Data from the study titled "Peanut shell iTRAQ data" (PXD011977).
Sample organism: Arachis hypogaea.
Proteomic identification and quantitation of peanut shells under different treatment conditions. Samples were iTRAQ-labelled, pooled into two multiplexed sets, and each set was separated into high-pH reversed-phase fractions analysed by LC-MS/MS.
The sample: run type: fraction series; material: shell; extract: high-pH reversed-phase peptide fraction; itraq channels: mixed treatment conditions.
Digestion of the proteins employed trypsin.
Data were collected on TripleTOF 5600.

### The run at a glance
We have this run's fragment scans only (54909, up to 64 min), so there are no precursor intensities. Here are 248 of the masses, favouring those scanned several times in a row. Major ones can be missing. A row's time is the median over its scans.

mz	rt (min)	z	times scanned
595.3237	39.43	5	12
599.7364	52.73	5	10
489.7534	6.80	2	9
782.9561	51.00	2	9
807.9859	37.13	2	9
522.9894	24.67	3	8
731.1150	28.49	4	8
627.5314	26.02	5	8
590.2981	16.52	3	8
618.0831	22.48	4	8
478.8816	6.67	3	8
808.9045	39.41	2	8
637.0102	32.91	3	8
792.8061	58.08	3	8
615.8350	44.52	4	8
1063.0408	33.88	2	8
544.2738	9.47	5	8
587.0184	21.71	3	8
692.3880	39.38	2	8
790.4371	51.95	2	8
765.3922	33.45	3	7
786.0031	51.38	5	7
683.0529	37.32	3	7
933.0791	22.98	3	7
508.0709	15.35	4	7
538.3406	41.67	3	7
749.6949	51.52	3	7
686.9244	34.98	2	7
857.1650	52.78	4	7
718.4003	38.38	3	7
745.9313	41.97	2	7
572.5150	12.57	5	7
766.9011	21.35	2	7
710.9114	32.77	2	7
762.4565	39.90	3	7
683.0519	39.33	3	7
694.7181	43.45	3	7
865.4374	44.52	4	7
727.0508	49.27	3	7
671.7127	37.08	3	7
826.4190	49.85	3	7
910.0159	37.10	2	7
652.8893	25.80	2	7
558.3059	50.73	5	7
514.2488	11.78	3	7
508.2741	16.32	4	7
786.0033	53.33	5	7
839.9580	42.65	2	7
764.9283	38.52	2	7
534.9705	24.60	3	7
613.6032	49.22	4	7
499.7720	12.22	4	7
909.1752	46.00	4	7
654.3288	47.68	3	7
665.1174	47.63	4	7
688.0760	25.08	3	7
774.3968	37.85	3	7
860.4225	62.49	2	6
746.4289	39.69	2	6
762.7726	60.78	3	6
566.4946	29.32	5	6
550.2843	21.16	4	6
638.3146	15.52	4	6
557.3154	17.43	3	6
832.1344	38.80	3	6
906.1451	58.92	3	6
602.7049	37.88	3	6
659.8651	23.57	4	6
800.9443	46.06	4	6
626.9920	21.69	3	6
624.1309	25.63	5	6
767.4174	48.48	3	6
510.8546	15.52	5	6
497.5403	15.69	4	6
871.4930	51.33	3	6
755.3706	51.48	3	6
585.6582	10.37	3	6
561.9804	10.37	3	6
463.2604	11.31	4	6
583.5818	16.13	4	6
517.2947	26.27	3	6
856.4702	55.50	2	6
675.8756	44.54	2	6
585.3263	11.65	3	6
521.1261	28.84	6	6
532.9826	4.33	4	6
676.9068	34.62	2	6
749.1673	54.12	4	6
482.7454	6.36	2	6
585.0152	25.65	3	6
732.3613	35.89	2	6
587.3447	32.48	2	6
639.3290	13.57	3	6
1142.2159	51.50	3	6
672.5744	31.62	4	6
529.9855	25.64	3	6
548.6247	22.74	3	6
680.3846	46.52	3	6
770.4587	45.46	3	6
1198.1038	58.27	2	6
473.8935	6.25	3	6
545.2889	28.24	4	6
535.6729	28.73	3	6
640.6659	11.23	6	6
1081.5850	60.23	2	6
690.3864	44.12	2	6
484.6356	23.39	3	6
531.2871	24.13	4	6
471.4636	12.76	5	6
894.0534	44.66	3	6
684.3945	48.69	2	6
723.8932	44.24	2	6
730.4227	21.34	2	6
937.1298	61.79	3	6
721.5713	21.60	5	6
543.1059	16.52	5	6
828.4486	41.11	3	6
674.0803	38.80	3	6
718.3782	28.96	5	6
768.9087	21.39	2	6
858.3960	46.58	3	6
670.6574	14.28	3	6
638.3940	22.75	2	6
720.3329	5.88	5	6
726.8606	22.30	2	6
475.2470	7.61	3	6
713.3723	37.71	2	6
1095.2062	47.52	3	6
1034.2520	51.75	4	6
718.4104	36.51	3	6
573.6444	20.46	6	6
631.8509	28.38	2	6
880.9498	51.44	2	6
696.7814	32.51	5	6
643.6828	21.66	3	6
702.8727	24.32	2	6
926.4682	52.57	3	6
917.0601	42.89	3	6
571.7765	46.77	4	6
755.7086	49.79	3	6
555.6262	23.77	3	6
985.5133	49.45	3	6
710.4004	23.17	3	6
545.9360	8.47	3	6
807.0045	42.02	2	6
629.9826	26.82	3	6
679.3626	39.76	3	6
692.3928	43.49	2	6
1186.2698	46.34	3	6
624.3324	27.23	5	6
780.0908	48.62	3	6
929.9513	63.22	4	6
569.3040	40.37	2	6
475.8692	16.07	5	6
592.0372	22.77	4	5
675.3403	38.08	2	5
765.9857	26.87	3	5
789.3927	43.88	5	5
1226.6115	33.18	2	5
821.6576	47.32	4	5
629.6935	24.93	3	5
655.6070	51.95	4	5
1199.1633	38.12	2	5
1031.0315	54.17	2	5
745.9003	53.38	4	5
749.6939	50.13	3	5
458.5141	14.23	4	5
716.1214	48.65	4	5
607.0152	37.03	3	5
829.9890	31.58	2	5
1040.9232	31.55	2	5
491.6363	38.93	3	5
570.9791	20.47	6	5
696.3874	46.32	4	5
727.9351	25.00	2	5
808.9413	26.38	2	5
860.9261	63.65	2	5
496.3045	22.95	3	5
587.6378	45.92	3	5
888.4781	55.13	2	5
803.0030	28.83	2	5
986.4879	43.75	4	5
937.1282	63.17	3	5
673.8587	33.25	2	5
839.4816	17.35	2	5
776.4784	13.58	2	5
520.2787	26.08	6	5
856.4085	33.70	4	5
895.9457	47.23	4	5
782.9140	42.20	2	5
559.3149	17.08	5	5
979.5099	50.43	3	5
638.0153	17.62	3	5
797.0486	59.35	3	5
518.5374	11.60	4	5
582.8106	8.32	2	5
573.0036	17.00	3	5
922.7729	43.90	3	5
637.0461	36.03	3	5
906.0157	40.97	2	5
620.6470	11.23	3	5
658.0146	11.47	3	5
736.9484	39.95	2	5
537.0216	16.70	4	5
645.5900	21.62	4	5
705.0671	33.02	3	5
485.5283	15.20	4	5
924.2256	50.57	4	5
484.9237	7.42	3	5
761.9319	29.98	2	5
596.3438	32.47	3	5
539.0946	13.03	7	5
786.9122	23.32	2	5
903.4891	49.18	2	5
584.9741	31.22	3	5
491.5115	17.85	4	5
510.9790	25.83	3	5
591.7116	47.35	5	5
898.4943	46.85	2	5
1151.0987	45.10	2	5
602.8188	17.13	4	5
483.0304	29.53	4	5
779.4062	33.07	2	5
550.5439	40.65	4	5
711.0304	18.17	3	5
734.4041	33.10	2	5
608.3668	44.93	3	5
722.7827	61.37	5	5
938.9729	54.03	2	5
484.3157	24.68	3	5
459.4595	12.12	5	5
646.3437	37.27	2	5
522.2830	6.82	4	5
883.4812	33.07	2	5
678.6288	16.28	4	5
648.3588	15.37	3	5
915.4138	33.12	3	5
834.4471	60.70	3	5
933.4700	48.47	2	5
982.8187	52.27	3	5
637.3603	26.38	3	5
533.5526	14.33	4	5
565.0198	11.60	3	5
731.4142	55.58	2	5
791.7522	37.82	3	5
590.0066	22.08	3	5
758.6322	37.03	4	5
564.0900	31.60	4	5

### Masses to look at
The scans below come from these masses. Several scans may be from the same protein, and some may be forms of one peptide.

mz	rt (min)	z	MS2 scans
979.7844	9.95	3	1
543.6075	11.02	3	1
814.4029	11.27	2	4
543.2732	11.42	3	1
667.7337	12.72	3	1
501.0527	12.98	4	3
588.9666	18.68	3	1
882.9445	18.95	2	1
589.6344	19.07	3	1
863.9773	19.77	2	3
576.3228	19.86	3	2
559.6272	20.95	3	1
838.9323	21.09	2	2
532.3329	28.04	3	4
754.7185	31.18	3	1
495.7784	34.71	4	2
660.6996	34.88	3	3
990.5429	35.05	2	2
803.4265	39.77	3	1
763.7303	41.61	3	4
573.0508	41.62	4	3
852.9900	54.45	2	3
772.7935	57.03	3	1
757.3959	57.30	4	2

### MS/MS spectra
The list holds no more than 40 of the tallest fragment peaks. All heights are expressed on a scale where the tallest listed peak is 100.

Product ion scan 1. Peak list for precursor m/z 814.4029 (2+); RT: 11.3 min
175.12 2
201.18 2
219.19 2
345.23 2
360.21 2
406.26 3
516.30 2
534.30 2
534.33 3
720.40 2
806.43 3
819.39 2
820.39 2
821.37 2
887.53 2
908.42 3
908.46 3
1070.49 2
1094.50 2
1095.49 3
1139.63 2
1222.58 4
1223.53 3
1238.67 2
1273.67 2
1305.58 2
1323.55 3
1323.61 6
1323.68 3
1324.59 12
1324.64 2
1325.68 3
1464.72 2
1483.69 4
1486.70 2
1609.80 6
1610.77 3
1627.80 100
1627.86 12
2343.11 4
Annotation: 1222.58 (y10) | 406.26 (b1) | 908.42 (y8) | 175.12 (y1) | 720.40 (b3) | 516.30 (b2-H2O) | 1094.50 (y9) | 345.23 (y3)
Peptide call: [iTRAQ8plex]-TQWSQC[Carbamidomethyl]STIGR
Posterior probability: 90%

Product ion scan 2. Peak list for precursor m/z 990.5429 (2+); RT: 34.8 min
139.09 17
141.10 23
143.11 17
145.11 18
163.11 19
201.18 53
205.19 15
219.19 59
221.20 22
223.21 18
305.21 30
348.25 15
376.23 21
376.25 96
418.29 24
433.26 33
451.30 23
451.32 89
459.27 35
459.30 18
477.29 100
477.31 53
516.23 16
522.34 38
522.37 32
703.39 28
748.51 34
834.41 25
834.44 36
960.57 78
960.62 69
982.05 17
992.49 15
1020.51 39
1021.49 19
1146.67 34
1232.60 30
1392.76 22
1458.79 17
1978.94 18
Annotation: 376.25 (b1) | 451.32 (y1) | 960.62 (y6) | 1020.51 (b6) | 834.44 (b5) | 1146.67 (y7) | 522.37 (y2) | 1232.60 (b8) | 703.39 (b4) | 1458.79 (b10) | 982.05 (precursor-NH3++) | 348.25 (a1)
Peptide call: [iTRAQ8plex]-ATPEMWPDLIAK[iTRAQ8plex]
Posterior probability: 99%

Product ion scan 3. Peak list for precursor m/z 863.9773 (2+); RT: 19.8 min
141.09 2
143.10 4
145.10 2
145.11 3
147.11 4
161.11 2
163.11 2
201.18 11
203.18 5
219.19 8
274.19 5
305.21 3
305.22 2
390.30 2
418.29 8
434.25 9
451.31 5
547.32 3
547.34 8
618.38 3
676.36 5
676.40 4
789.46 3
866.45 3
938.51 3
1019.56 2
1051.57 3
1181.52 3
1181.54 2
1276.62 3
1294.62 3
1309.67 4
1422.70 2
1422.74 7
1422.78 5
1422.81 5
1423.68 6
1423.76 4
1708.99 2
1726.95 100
Annotation: 1726.95 (precursor) | 418.29 (b1) | 547.34 (b2) | 451.31 (y1) | 1309.67 (y8) | 938.51 (y5) | 789.46 (b4) | 1051.57 (y6) | 390.30 (a1) | 1019.56 (b6)
Peptide call: [iTRAQ8plex]-LEEITEQEK[iTRAQ8plex]
Posterior probability: 90%

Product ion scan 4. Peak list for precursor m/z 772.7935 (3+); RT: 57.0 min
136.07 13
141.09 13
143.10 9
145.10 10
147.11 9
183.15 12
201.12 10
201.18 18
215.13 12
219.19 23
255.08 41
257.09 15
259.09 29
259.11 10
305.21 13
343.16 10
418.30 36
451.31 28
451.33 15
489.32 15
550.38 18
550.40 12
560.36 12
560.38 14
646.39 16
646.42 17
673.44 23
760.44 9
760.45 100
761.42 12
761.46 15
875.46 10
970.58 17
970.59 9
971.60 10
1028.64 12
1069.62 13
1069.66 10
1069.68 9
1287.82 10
Annotation: 760.45 (b4) | 418.30 (b1) | 451.31 (y1) | 550.38 (y2) | 646.42 (b3) | 761.46 (y4-NH3) | 305.21 (cleaved tag) | 971.60 (b6 isotope) | 1069.66 (b7) | 970.59 (b6)
Peptide call: [iTRAQ8plex]-LLDNPIVLIENEVVK[iTRAQ8plex]
Posterior probability: 99%

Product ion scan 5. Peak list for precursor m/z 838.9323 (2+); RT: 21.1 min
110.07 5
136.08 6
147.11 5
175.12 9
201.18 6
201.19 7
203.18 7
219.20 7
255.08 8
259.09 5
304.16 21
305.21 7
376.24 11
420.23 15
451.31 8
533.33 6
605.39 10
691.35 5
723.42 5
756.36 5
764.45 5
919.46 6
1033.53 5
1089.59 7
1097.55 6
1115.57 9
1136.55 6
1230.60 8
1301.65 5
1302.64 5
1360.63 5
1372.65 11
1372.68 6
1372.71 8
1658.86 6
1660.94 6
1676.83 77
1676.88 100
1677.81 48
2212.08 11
Annotation: 1676.88 (precursor) | 304.16 (y2) | 376.24 (b1) | 175.12 (y1) | 1115.57 (y9) | 1230.60 (y10) | 305.21 (cleaved tag) | 1097.55 (y9-H2O) | 1301.65 (y11) | 691.35 (b4)
Peptide call: [iTRAQ8plex]-AADELQALQEER
Posterior probability: 90%

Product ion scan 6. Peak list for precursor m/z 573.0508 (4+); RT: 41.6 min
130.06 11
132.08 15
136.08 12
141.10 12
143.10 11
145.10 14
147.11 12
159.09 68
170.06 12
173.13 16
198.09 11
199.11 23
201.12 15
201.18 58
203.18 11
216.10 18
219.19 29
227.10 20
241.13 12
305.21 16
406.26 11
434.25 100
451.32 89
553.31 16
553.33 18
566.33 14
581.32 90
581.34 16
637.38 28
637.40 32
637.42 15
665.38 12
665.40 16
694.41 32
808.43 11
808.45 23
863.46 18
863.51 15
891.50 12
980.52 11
Annotation: 434.25 (b1) | 581.32 (b2) | 451.32 (y1) | 159.09 (imm(W)) | 637.40 (y2) | 694.41 (b3) | 199.11 (internal PE-CO) | 808.45 (b4) | 227.10 (internal PE) | 553.33 (a2) | 216.10 (internal NT) | 173.13 (internal SI-CO) | 201.12 (internal SI) | 863.51 (y4) | 891.50 (b5-H2O) | 198.09 (internal NT-H2O) | 980.52 (b6) | 406.26 (a1)
Peptide call: [iTRAQ8plex]-EFINTAMSIDPEWK[iTRAQ8plex]
Posterior probability: 99%

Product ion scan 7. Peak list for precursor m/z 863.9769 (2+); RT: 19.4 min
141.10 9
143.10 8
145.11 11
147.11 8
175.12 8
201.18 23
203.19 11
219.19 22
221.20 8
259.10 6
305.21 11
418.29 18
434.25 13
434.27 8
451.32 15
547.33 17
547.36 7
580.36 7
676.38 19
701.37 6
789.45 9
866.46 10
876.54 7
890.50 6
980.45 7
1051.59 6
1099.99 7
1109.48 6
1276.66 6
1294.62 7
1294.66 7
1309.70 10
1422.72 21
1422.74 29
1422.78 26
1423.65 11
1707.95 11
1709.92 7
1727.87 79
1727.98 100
Same precursor as scan 3 and at about the same time. Shared peaks include scan 3's b1, b2, b4, y1 and y6.
Annotation: 676.38 (b3) | 418.29 (b1) | 547.33 (b2) | 451.32 (y1) | 1309.70 (y8) | 789.45 (b4) | 580.36 (y2) | 890.50 (b5) | 1276.66 (b8) | 1051.59 (y6)
Peptide call: [iTRAQ8plex]-LEEITEQEK[iTRAQ8plex]
Posterior probability: 99%

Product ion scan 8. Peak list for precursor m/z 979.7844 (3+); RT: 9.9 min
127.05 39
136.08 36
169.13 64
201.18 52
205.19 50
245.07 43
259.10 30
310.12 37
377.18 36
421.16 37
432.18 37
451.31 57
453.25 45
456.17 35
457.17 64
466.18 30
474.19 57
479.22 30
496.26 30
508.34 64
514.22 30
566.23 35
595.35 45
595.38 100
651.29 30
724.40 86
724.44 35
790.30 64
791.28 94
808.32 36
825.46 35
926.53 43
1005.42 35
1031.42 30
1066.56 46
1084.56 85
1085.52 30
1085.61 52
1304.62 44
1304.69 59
Annotation: 595.38 (y3) | 791.28 (b7-NH3) | 724.40 (y4) | 1084.56 (y8) | 508.34 (y2) | 790.30 (b7-H2O) | 474.19 (b4) | 1066.56 (y8-H2O) | 136.08 (imm(Y)) | 808.32 (b7) | 456.17 (b4-H2O) | 825.46 (y5)
Peptide call: QTDEYGNPVQQGGGTTGYGTTTESGK[iTRAQ8plex]
Posterior probability: 90%

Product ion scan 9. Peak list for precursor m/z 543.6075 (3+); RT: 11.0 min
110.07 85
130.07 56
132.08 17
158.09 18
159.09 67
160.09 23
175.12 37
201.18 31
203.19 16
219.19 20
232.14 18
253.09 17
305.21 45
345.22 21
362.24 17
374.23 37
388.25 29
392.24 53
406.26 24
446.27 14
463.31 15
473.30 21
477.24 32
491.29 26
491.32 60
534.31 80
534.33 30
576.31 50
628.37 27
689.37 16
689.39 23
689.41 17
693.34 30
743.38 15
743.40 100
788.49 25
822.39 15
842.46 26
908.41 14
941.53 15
Annotation: 534.31 (b2) | 159.09 (imm(W)) | 305.21 (cleaved tag) | 175.12 (y1) | 693.34 (y6) | 406.26 (b1) | 345.22 (y3) | 232.14 (y2) | 158.09 (y1-NH3) | 446.27 (y4) | 908.41 (y8)
Peptide call: [iTRAQ8plex]-TQWSQC[Carbamidomethyl]STIGR selected as M+1
Posterior probability: 99%

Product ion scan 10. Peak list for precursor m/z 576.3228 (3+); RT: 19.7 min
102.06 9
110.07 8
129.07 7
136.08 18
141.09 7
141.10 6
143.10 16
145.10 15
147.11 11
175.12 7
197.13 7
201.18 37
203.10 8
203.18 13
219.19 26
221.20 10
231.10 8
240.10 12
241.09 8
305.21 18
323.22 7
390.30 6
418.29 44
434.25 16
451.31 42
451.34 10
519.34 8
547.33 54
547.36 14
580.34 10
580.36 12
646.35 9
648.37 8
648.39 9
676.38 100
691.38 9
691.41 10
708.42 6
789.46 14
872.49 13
The same neutral mass as scan 3, in a different charge state and at about the same time. Shared peaks include scan 3's b1, b2, b4 and y1.
Annotation: 676.38 (b3) | 547.33 (b2) | 418.29 (b1) | 451.31 (y1) | 789.46 (b4) | 872.49 (b5-H2O) | 580.36 (y2) | 648.39 (a3) | 102.06 (imm(E)) | 691.38 (y3-NH3) | 203.10 (internal TE-CO) | 519.34 (a2) | 231.10 (internal TE) | 390.30 (a1) | 708.42 (y3)
Peptide call: [iTRAQ8plex]-LEEITEQEK[iTRAQ8plex]
Posterior probability: 99%

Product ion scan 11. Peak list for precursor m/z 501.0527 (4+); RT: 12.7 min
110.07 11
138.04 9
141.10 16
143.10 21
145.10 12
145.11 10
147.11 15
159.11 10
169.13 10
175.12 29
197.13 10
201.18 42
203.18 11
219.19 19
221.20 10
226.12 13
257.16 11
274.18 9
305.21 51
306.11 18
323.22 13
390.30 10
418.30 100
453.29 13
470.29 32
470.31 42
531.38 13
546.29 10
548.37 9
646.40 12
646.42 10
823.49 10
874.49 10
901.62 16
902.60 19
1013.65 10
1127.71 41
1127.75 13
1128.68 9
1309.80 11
Annotation: 418.30 (b1) | 305.21 (cleaved tag) | 470.31 (y4) | 1127.71 (y7) | 175.12 (y1) | 902.60 (y5) | 531.38 (b2) | 226.12 (internal PQ) | 453.29 (y4-NH3) | 257.16 (y2-NH3) | 646.42 (b3) | 1013.65 (y6-NH3) | 874.49 (b5) | 390.30 (a1) | 169.13 (internal PV-CO) | 197.13 (internal PV) | 274.18 (y2)
Peptide call: [iTRAQ8plex]-ILDNNPQK[iTRAQ8plex]PVVR
Posterior probability: 99%

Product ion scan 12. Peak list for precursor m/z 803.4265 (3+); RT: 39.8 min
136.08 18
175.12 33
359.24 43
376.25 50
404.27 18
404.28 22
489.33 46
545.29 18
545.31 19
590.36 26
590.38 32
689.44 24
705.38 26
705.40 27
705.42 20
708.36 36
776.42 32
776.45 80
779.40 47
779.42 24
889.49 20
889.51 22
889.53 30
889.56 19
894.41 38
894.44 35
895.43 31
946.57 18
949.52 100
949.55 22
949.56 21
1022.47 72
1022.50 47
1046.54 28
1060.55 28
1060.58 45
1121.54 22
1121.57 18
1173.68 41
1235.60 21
Annotation: 776.45 (b5) | 376.25 (b1) | 1022.50 (y9) | 779.40 (y7) | 489.33 (b2) | 1060.58 (b8) | 359.24 (y3) | 1173.68 (b9) | 708.36 (y6) | 894.44 (y8) | 175.12 (y1) | 590.38 (b3) | 889.53 (b6) | 705.40 (b4) | 1235.60 (y11) | 545.31 (y5) | 1121.57 (y10) | 946.57 (b7) | 136.08 (imm(Y))
Peptide call: [iTRAQ8plex]-ALTN[Deamidated]AIGNLNVQDAYADALR
Posterior probability: 99%

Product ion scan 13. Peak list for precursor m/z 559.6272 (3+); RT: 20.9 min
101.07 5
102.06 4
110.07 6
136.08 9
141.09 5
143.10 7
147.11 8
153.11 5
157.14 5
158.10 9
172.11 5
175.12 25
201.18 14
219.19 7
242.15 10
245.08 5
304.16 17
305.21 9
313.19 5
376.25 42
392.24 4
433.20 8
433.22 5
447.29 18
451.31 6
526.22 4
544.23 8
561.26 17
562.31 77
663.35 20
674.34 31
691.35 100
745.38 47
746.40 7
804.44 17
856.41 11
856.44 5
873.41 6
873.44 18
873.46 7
Same neutral mass as scan 5, at another charge and at about the same time. Recurring here: scan 5's b1, b4, y1 and y2.
Annotation: 691.35 (b4) | 562.31 (b3) | 745.38 (y6) | 376.25 (b1) | 674.34 (y5) | 175.12 (y1) | 447.29 (b2) | 873.44 (y7) | 804.44 (b5) | 304.16 (y2) | 561.26 (y4) | 856.41 (y7-NH3) | 242.15 (internal LQ) | 158.10 (y1-NH3) | 305.21 (cleaved tag) | 433.20 (y3) | 544.23 (y4-NH3) | 101.07 (imm(Q)) | 313.19 (internal LQA) | 245.08 (internal DE) | 102.06 (imm(E))
Peptide call: [iTRAQ8plex]-AADELQALQEER
Posterior probability: 99%

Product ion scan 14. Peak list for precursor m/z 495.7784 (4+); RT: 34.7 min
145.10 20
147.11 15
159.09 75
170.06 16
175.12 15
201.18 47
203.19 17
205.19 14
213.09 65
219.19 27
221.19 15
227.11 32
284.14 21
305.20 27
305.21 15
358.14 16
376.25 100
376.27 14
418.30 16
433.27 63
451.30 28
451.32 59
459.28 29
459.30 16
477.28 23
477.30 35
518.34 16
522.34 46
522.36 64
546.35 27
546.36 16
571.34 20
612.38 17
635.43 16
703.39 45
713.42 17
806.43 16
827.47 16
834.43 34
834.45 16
Same neutral mass as scan 2, at another charge and at about the same time. The peaks in common include that scan's b1, b4, b5, y1 and y2.
Annotation: 376.25 (b1) | 159.09 (imm(W)) | 213.09 (internal PD) | 522.36 (y2) | 451.32 (y1) | 703.39 (b4) | 477.30 (b2) | 834.43 (b5) | 459.28 (b2-H2O) | 546.35 (a3) | 806.43 (a5) | 635.43 (y3) | 358.14 (internal PEM) | 305.21 (cleaved tag)
Peptide call: [iTRAQ8plex]-ATPEMWPDLIAK[iTRAQ8plex]
Posterior probability: 99%

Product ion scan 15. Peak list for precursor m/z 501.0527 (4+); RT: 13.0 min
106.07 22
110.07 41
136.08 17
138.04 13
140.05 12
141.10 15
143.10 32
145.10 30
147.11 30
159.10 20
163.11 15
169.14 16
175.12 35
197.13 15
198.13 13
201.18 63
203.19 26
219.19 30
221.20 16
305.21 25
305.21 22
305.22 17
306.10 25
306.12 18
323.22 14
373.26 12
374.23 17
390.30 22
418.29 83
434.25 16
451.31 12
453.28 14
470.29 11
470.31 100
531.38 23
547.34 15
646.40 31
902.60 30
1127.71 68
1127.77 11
The same precursor as scan 11 and at about the same time. The peaks in common include scan 11's b1, b2, y4, y5 and y7.
Annotation: 470.31 (y4) | 418.29 (b1) | 1127.71 (y7) | 646.40 (b3) | 902.60 (y5) | 531.38 (b2) | 305.21 (cleaved tag) | 390.30 (a1) | 453.28 (y4-NH3)
Peptide call: [iTRAQ8plex]-ILDNNPQK[iTRAQ8plex]PVVR
Posterior probability: 99%

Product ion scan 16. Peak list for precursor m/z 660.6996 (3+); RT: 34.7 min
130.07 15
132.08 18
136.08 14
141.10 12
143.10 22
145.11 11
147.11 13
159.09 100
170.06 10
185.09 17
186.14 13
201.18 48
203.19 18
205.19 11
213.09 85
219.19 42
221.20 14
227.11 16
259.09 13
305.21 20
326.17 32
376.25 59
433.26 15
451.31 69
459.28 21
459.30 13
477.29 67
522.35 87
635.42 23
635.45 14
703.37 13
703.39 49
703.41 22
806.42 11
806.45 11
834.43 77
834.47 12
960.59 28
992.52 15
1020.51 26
Same neutral mass as scan 2, at another charge and at about the same time. Shared peaks include that scan's b1, b4, b5, b6 and y1.
Annotation: 159.09 (imm(W)) | 522.35 (y2) | 834.43 (b5) | 451.31 (y1) | 477.29 (b2) | 376.25 (b1) | 703.39 (b4) | 326.17 (internal PDL) | 960.59 (y6) | 1020.51 (b6) | 635.42 (y3) | 459.28 (b2-H2O) | 305.21 (cleaved tag)
Peptide call: [iTRAQ8plex]-ATPEMWPDLIAK[iTRAQ8plex]
Posterior probability: 99%

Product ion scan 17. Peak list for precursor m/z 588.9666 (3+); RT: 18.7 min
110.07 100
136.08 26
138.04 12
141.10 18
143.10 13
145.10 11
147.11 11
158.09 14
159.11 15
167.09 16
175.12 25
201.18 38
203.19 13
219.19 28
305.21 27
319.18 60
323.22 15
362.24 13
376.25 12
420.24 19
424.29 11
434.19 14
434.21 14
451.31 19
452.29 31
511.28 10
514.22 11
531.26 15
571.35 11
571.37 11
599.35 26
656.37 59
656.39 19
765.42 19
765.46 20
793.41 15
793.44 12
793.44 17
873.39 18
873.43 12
Annotation: 110.07 (imm(H)) | 319.18 (y3) | 656.37 (b3) | 452.29 (b1) | 305.21 (cleaved tag) | 599.35 (b2) | 175.12 (y1) | 873.39 (y8) | 531.26 (y5) | 434.21 (y4) | 158.09 (y1-NH3) | 793.44 (b4) | 424.29 (a1) | 571.35 (a2) | 514.22 (y5-NH3) | 511.28 (b6++)
Peptide call: [iTRAQ8plex]-FFGHVEVNPN[Deamidated]GSR
Posterior probability: 98%

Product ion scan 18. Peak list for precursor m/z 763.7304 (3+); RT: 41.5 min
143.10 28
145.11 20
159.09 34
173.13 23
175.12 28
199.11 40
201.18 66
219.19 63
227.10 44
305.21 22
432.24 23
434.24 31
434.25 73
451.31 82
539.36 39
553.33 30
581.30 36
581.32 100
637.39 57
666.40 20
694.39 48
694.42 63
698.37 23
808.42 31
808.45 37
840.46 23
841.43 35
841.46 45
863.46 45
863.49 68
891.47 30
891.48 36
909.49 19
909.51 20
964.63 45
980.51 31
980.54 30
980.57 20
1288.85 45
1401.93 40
The same neutral mass as scan 6, at another charge and at about the same time. Recurring here: that scan's b1, b2, b3, b4, y1, y2 and y4.
Annotation: 581.32 (b2) | 451.31 (y1) | 434.25 (b1) | 863.49 (y4) | 694.42 (b3) | 637.39 (y2) | 227.10 (internal PE) | 199.11 (internal PE-CO) | 808.45 (b4) | 581.30 (y7-NH3++) | 891.48 (b5-H2O) | 159.09 (imm(W)) | 980.54 (b6) | 553.33 (a2) | 432.24 (y4++) | 666.40 (a3) | 909.51 (b5)
Peptide call: [iTRAQ8plex]-EFINTAMSIDPEWK[iTRAQ8plex]
Posterior probability: 99%

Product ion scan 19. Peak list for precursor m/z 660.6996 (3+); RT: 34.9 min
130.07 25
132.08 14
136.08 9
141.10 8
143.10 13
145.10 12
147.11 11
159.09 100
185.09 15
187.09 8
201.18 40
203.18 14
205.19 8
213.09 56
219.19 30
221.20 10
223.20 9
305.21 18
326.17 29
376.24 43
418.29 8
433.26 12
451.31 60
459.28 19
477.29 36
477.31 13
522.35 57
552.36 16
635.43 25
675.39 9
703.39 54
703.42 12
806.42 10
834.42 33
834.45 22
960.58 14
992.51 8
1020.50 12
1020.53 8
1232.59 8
The same precursor as scan 16 and at about the same time. The peaks in common include that scan's b2, b4, b5, b6, y1, y2, y3 and y6.
Annotation: 159.09 (imm(W)) | 451.31 (y1) | 522.35 (y2) | 213.09 (internal PD) | 703.39 (b4) | 376.24 (b1) | 477.29 (b2) | 834.42 (b5) | 635.43 (y3) | 459.28 (b2-H2O) | 305.21 (cleaved tag) | 960.58 (y6) | 1020.50 (b6) | 675.39 (a4) | 1232.59 (b8)
Peptide call: [iTRAQ8plex]-ATPEMWPDLIAK[iTRAQ8plex]
Posterior probability: 99%

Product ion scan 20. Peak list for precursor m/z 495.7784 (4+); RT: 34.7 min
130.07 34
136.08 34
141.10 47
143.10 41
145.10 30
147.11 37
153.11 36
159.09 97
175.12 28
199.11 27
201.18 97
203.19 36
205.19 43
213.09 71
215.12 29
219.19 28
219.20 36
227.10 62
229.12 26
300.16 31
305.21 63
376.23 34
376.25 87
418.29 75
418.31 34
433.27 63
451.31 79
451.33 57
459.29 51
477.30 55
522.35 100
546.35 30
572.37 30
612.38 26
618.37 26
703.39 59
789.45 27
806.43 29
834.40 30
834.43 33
The same precursor as scan 14 and at about the same time. Shared peaks include scan 14's b1, b2, b4, b5 and y2.
Annotation: 522.35 (y2) | 159.09 (imm(W)) | 376.25 (b1) | 305.21 (cleaved tag) | 703.39 (b4) | 477.30 (b2) | 834.43 (b5) | 546.35 (a3) | 806.43 (a5)
Peptide call: [iTRAQ8plex]-ATPEMWPDLIAK[iTRAQ8plex]
Posterior probability: 99%

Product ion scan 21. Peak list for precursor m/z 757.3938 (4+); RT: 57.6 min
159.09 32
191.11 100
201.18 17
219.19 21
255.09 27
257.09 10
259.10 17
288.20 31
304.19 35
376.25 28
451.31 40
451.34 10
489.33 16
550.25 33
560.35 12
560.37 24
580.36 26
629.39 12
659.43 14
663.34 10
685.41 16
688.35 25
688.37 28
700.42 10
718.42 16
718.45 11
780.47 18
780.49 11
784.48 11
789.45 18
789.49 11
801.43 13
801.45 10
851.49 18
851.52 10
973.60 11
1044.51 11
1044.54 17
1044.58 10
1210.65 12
Annotation: 159.09 (imm(W)) | 288.20 (y2) | 688.37 (y6) | 376.25 (b1) | 560.37 (b3) | 1044.54 (y9) | 489.33 (b2) | 629.39 (b4-H2O) | 789.49 (b6) | 718.45 (b5) | 700.42 (b5-H2O) | 801.45 (y7)
Peptide call: [iTRAQ8plex]-ALASAAAGSGNSPPIWNLGWIGLDDLR
Posterior probability: 90%

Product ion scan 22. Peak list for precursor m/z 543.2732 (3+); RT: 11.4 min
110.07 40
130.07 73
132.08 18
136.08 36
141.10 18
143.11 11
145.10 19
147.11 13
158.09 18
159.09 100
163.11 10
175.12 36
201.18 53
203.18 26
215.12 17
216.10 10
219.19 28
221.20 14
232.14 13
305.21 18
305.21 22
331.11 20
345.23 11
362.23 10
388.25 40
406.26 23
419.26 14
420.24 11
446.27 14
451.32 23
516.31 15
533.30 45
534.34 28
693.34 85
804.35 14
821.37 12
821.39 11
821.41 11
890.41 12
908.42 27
The same neutral mass as scan 1, in a different charge state and at about the same time. Shared peaks include that scan's b1, y1, y3 and y8.
Annotation: 159.09 (imm(W)) | 693.34 (y6) | 533.30 (y5) | 175.12 (y1) | 908.42 (y8) | 406.26 (b1) | 305.21 (cleaved tag) | 158.09 (y1-NH3) | 516.31 (b2-H2O) | 804.35 (y7-NH3) | 446.27 (y4) | 232.14 (y2) | 890.41 (y8-H2O) | 821.39 (y7) | 345.23 (y3) | 216.10 (internal SQ)
Peptide call: [iTRAQ8plex]-TQWSQC[Carbamidomethyl]STIGR
Posterior probability: 99%

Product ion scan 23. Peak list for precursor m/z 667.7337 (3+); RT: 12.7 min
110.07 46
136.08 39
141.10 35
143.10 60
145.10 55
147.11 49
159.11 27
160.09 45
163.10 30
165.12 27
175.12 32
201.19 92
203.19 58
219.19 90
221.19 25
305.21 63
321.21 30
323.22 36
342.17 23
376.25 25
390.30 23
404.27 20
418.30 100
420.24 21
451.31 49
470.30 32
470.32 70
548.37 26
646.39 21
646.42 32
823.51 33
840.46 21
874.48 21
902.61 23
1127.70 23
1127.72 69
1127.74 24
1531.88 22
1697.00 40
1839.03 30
The same neutral mass as scan 11, at another charge and at about the same time. Shared peaks include that scan's b1, y1, y4, y5 and y7.
Annotation: 418.30 (b1) | 470.32 (y4) | 1127.72 (y7) | 305.21 (cleaved tag) | 175.12 (y1) | 390.30 (a1) | 902.61 (y5) | 1531.88 (b8)
Peptide call: [iTRAQ8plex]-ILDNNPQK[iTRAQ8plex]PVVR
Posterior probability: 90%

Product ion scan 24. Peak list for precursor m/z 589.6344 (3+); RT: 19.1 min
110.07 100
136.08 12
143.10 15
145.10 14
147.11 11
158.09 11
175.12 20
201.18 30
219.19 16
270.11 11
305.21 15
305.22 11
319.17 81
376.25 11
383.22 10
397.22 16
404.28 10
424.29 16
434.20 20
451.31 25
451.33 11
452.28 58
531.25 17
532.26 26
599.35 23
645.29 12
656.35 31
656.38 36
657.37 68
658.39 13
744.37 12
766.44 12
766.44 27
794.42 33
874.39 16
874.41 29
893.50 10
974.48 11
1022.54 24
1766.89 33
Annotation: 110.07 (imm(H)) | 319.17 (y3) | 452.28 (b1) | 656.38 (b3) | 599.35 (b2) | 175.12 (y1) | 434.20 (y4) | 531.25 (y5) | 424.29 (a1) | 397.22 (b4++) | 744.37 (y7) | 645.29 (y6) | 270.11 (internal PN[Deamidated]G) | 158.09 (y1-NH3)
Peptide call: [iTRAQ8plex]-FFGHVEVNPN[Deamidated]GSR selected as M+2
Posterior probability: 90%

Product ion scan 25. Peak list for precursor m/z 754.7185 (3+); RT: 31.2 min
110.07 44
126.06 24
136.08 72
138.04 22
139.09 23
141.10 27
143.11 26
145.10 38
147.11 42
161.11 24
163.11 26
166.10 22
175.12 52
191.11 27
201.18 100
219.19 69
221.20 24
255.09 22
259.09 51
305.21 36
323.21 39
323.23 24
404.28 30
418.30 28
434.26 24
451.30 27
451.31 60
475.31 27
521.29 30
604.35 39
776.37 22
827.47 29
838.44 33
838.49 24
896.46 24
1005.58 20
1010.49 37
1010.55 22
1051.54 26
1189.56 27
Annotation: 136.08 (imm(Y)) | 451.31 (y1) | 604.35 (b3) | 1010.49 (b6) | 896.46 (b5)
Peptide call: [iTRAQ8plex]-GLEYENIEEDLNSK[iTRAQ8plex] selected as M+1
Posterior probability: 30%
Runners-up: [iTRAQ8plex]-GLEYENIEEDLN[Deamidated]SK[iTRAQ8plex] (20%)
The 1 Da shift has two readings: isotope or deamidation.

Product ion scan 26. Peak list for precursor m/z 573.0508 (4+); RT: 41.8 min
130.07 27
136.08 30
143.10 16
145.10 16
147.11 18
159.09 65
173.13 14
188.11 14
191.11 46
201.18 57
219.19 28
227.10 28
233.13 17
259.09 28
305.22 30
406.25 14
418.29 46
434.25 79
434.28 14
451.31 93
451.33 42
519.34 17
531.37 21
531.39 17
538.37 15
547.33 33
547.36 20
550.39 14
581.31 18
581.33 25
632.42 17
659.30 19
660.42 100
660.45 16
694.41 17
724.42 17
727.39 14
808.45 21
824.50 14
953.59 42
Same precursor as scan 6 and at about the same time. Recurring here: that scan's b1, b2, b3, b4 and y1.
Annotation: 434.25 (b1) | 159.09 (imm(W)) | 451.33 (y1) | 305.22 (cleaved tag) | 581.33 (b2) | 808.45 (b4) | 581.31 (y7-NH3++) | 694.41 (b3)
Peptide call: [iTRAQ8plex]-EFINTAMSIDPEWK[iTRAQ8plex]
Posterior probability: 90%

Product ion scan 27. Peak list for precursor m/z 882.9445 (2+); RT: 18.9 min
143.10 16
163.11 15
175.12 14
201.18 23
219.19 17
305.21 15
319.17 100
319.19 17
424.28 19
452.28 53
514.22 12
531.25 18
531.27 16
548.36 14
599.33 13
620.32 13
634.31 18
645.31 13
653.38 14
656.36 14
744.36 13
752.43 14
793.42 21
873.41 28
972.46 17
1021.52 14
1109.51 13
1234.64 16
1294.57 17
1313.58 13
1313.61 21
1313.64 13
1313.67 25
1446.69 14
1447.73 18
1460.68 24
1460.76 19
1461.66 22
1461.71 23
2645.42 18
Same neutral mass as scan 17, in a different charge state and at about the same time. The peaks in common include that scan's b1, b3, y1, y3 and y8.
Annotation: 319.17 (y3) | 452.28 (b1) | 873.41 (y8) | 1313.67 (b9-H2O) | 1313.61 (y12) | 793.42 (b4) | 424.28 (a1) | 531.25 (y5) | 972.46 (y9) | 1234.64 (b8) | 305.21 (cleaved tag) | 1021.52 (b6) | 656.36 (b3) | 175.12 (y1) | 1446.69 (b10) | 645.31 (y6) | 744.36 (y7) | 1109.51 (y10) | 514.22 (y5-NH3)
Peptide call: [iTRAQ8plex]-FFGHVEVNPN[Deamidated]GSR
Posterior probability: 98%

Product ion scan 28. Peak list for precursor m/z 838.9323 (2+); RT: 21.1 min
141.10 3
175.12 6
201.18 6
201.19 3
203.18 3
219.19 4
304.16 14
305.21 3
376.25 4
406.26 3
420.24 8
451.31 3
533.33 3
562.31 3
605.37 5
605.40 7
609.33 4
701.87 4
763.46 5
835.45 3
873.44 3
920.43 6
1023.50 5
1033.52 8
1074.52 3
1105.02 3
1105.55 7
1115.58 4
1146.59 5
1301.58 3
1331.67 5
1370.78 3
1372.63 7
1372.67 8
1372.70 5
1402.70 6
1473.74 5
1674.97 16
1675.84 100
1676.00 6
The same precursor as scan 5 and at about the same time. Recurring here: scan 5's b1, y1, y2 and y9.
Annotation: 304.16 (y2) | 175.12 (y1) | 376.25 (b1) | 1115.58 (y9) | 562.31 (b3) | 873.44 (y7)
Peptide call: [iTRAQ8plex]-AADELQALQEER
Posterior probability: 90%

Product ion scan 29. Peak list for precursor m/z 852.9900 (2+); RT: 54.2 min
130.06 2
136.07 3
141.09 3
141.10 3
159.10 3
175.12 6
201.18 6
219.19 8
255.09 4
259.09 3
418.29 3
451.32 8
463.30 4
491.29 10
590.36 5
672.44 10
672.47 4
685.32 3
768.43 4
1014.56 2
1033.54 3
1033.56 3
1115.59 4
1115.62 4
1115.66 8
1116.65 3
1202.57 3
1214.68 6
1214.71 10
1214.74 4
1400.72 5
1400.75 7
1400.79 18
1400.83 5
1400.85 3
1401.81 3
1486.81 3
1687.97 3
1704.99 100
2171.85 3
Annotation: 1704.99 (precursor) | 1400.79 (b10-NH3) | 672.44 (y6) | 1214.71 (y11) | 491.29 (b1) | 175.12 (y1) | 590.36 (b2) | 463.30 (a1) | 1033.56 (b6)
Peptide call: [iTRAQ8plex]-WVTNLDLLTGLR
Posterior probability: 90%

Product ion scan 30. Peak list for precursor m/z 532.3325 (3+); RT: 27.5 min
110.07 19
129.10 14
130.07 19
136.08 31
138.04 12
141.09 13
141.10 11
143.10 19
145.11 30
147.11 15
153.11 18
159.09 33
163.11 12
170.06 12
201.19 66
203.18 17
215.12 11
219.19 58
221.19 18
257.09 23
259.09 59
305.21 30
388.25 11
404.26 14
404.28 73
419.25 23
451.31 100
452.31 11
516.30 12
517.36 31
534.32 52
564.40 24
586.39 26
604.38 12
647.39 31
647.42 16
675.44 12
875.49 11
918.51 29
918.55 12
Annotation: 451.31 (y1) | 404.28 (b1) | 517.36 (b2) | 918.51 (b6) | 586.39 (b3-H2O) | 564.40 (y2) | 675.44 (b4)
Peptide call: [iTRAQ8plex]-VISAENLLK[iTRAQ8plex]
Posterior probability: 90%

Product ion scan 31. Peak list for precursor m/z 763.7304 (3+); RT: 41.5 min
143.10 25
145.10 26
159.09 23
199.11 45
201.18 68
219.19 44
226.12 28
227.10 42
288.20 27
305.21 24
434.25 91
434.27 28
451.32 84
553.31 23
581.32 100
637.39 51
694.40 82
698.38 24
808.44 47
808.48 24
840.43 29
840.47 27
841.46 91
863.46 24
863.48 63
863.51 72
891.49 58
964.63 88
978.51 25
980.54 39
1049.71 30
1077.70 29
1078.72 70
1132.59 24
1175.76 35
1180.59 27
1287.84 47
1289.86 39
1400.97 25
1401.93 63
The same precursor as scan 18 and at about the same time. Shared peaks include scan 18's b1, b2, b3, b4, b6, y1, y2 and y4.
Annotation: 581.32 (b2) | 434.25 (b1) | 451.32 (y1) | 694.40 (b3) | 863.48 (y4) | 891.49 (b5-H2O) | 637.39 (y2) | 808.44 (b4) | 980.54 (b6) | 1180.59 (b8-H2O) | 978.51 (y5) | 305.21 (cleaved tag) | 159.09 (imm(W))
Peptide call: [iTRAQ8plex]-EFINTAMSIDPEWK[iTRAQ8plex]
Posterior probability: 99%

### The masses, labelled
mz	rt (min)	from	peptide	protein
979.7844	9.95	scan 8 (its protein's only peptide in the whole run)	QTDEYGNPVQQGGGTTGYGTTTESGK[iTRAQ8plex]	Dehydrin (A0A445D2R2) (rests on one peptide)
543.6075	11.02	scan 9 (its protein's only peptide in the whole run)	[iTRAQ8plex]-TQWSQC[Carbamidomethyl]STIGR selected as M+1	Peptidase C1A propeptide domain-containing protein (A0A445CN12) (rests on one peptide)
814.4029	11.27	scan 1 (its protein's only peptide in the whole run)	[iTRAQ8plex]-TQWSQC[Carbamidomethyl]STIGR	Peptidase C1A propeptide domain-containing protein (A0A445CN12) (rests on one peptide)
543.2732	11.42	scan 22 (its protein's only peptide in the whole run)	[iTRAQ8plex]-TQWSQC[Carbamidomethyl]STIGR	Peptidase C1A propeptide domain-containing protein (A0A445CN12) (rests on one peptide)
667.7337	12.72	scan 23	[iTRAQ8plex]-ILDNNPQK[iTRAQ8plex]PVVR	Alpha-1,4 glucan phosphorylase (A0A445AN05)
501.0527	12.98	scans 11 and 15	[iTRAQ8plex]-ILDNNPQK[iTRAQ8plex]PVVR	Alpha-1,4 glucan phosphorylase (A0A445AN05)
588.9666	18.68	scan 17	[iTRAQ8plex]-FFGHVEVNPN[Deamidated]GSR	Alpha-1,4 glucan phosphorylase (A0A445AN05)
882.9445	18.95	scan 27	[iTRAQ8plex]-FFGHVEVNPN[Deamidated]GSR	Alpha-1,4 glucan phosphorylase (A0A445AN05)
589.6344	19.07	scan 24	[iTRAQ8plex]-FFGHVEVNPN[Deamidated]GSR selected as M+2	Alpha-1,4 glucan phosphorylase (A0A445AN05)
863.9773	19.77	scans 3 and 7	[iTRAQ8plex]-LEEITEQEK[iTRAQ8plex]	Alpha-1,4 glucan phosphorylase (A0A445AN05)
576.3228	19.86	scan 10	[iTRAQ8plex]-LEEITEQEK[iTRAQ8plex]	Alpha-1,4 glucan phosphorylase (A0A445AN05)
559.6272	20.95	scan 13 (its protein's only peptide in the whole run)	[iTRAQ8plex]-AADELQALQEER	Zinc finger ZPR1-type domain-containing protein (A0A445DHB3) (rests on one peptide)
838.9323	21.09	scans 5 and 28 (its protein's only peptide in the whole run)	[iTRAQ8plex]-AADELQALQEER	Zinc finger ZPR1-type domain-containing protein (A0A445DHB3) (rests on one peptide)
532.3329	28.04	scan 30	[iTRAQ8plex]-VISAENLLK[iTRAQ8plex]	ribonuclease Z (A0A444Y928)
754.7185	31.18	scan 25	[iTRAQ8plex]-GLEYENIEEDLNSK[iTRAQ8plex] selected as M+1 (only a guess)	glutathione transferase (A0A444Z614), if the peptide is right
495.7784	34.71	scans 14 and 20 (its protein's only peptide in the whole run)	[iTRAQ8plex]-ATPEMWPDLIAK[iTRAQ8plex]	Beta-galactosidase (A0A445AAT1) (rests on one peptide)
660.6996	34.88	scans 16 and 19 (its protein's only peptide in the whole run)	[iTRAQ8plex]-ATPEMWPDLIAK[iTRAQ8plex]	Beta-galactosidase (A0A445AAT1) (rests on one peptide)
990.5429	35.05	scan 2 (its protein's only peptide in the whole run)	[iTRAQ8plex]-ATPEMWPDLIAK[iTRAQ8plex]	Beta-galactosidase (A0A445AAT1) (rests on one peptide)
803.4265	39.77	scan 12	[iTRAQ8plex]-ALTN[Deamidated]AIGNLNVQDAYADALR	Alpha-1,4 glucan phosphorylase (A0A445AN05)
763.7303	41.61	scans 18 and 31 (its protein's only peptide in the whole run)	[iTRAQ8plex]-EFINTAMSIDPEWK[iTRAQ8plex]	Asparagine synthetase [glutamine-hydrolyzing] (A0A444XRE2) (rests on one peptide)
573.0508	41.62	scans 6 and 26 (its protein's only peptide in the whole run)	[iTRAQ8plex]-EFINTAMSIDPEWK[iTRAQ8plex]	Asparagine synthetase [glutamine-hydrolyzing] (A0A444XRE2) (rests on one peptide)
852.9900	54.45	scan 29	[iTRAQ8plex]-WVTNLDLLTGLR	Alpha-1,4 glucan phosphorylase (A0A445AN05)
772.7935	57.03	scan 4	[iTRAQ8plex]-LLDNPIVLIENEVVK[iTRAQ8plex]	ribonuclease Z (A0A444Y928)
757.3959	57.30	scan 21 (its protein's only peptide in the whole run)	[iTRAQ8plex]-ALASAAAGSGNSPPIWNLGWIGLDDLR	NAD(+) diphosphatase (A0A444WXE9) (rests on one peptide)

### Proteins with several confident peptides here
- Scans 3, 7, 10, 11, 12, 15, 17, 23, 24, 27 and 29: 5 peptides of Alpha-1,4 glucan phosphorylase (Ahy_B01g051884, A0A445AN05). These scans cover residues 106-125, 131-139, 214-226, 441-452 and 524-535 of its 850 residues.
- Scans 4 and 30: 2 peptides of ribonuclease Z (Ahy_B08g094453, A0A444Y928). These scans cover residues 231-245 and 462-470 of its 920 residues.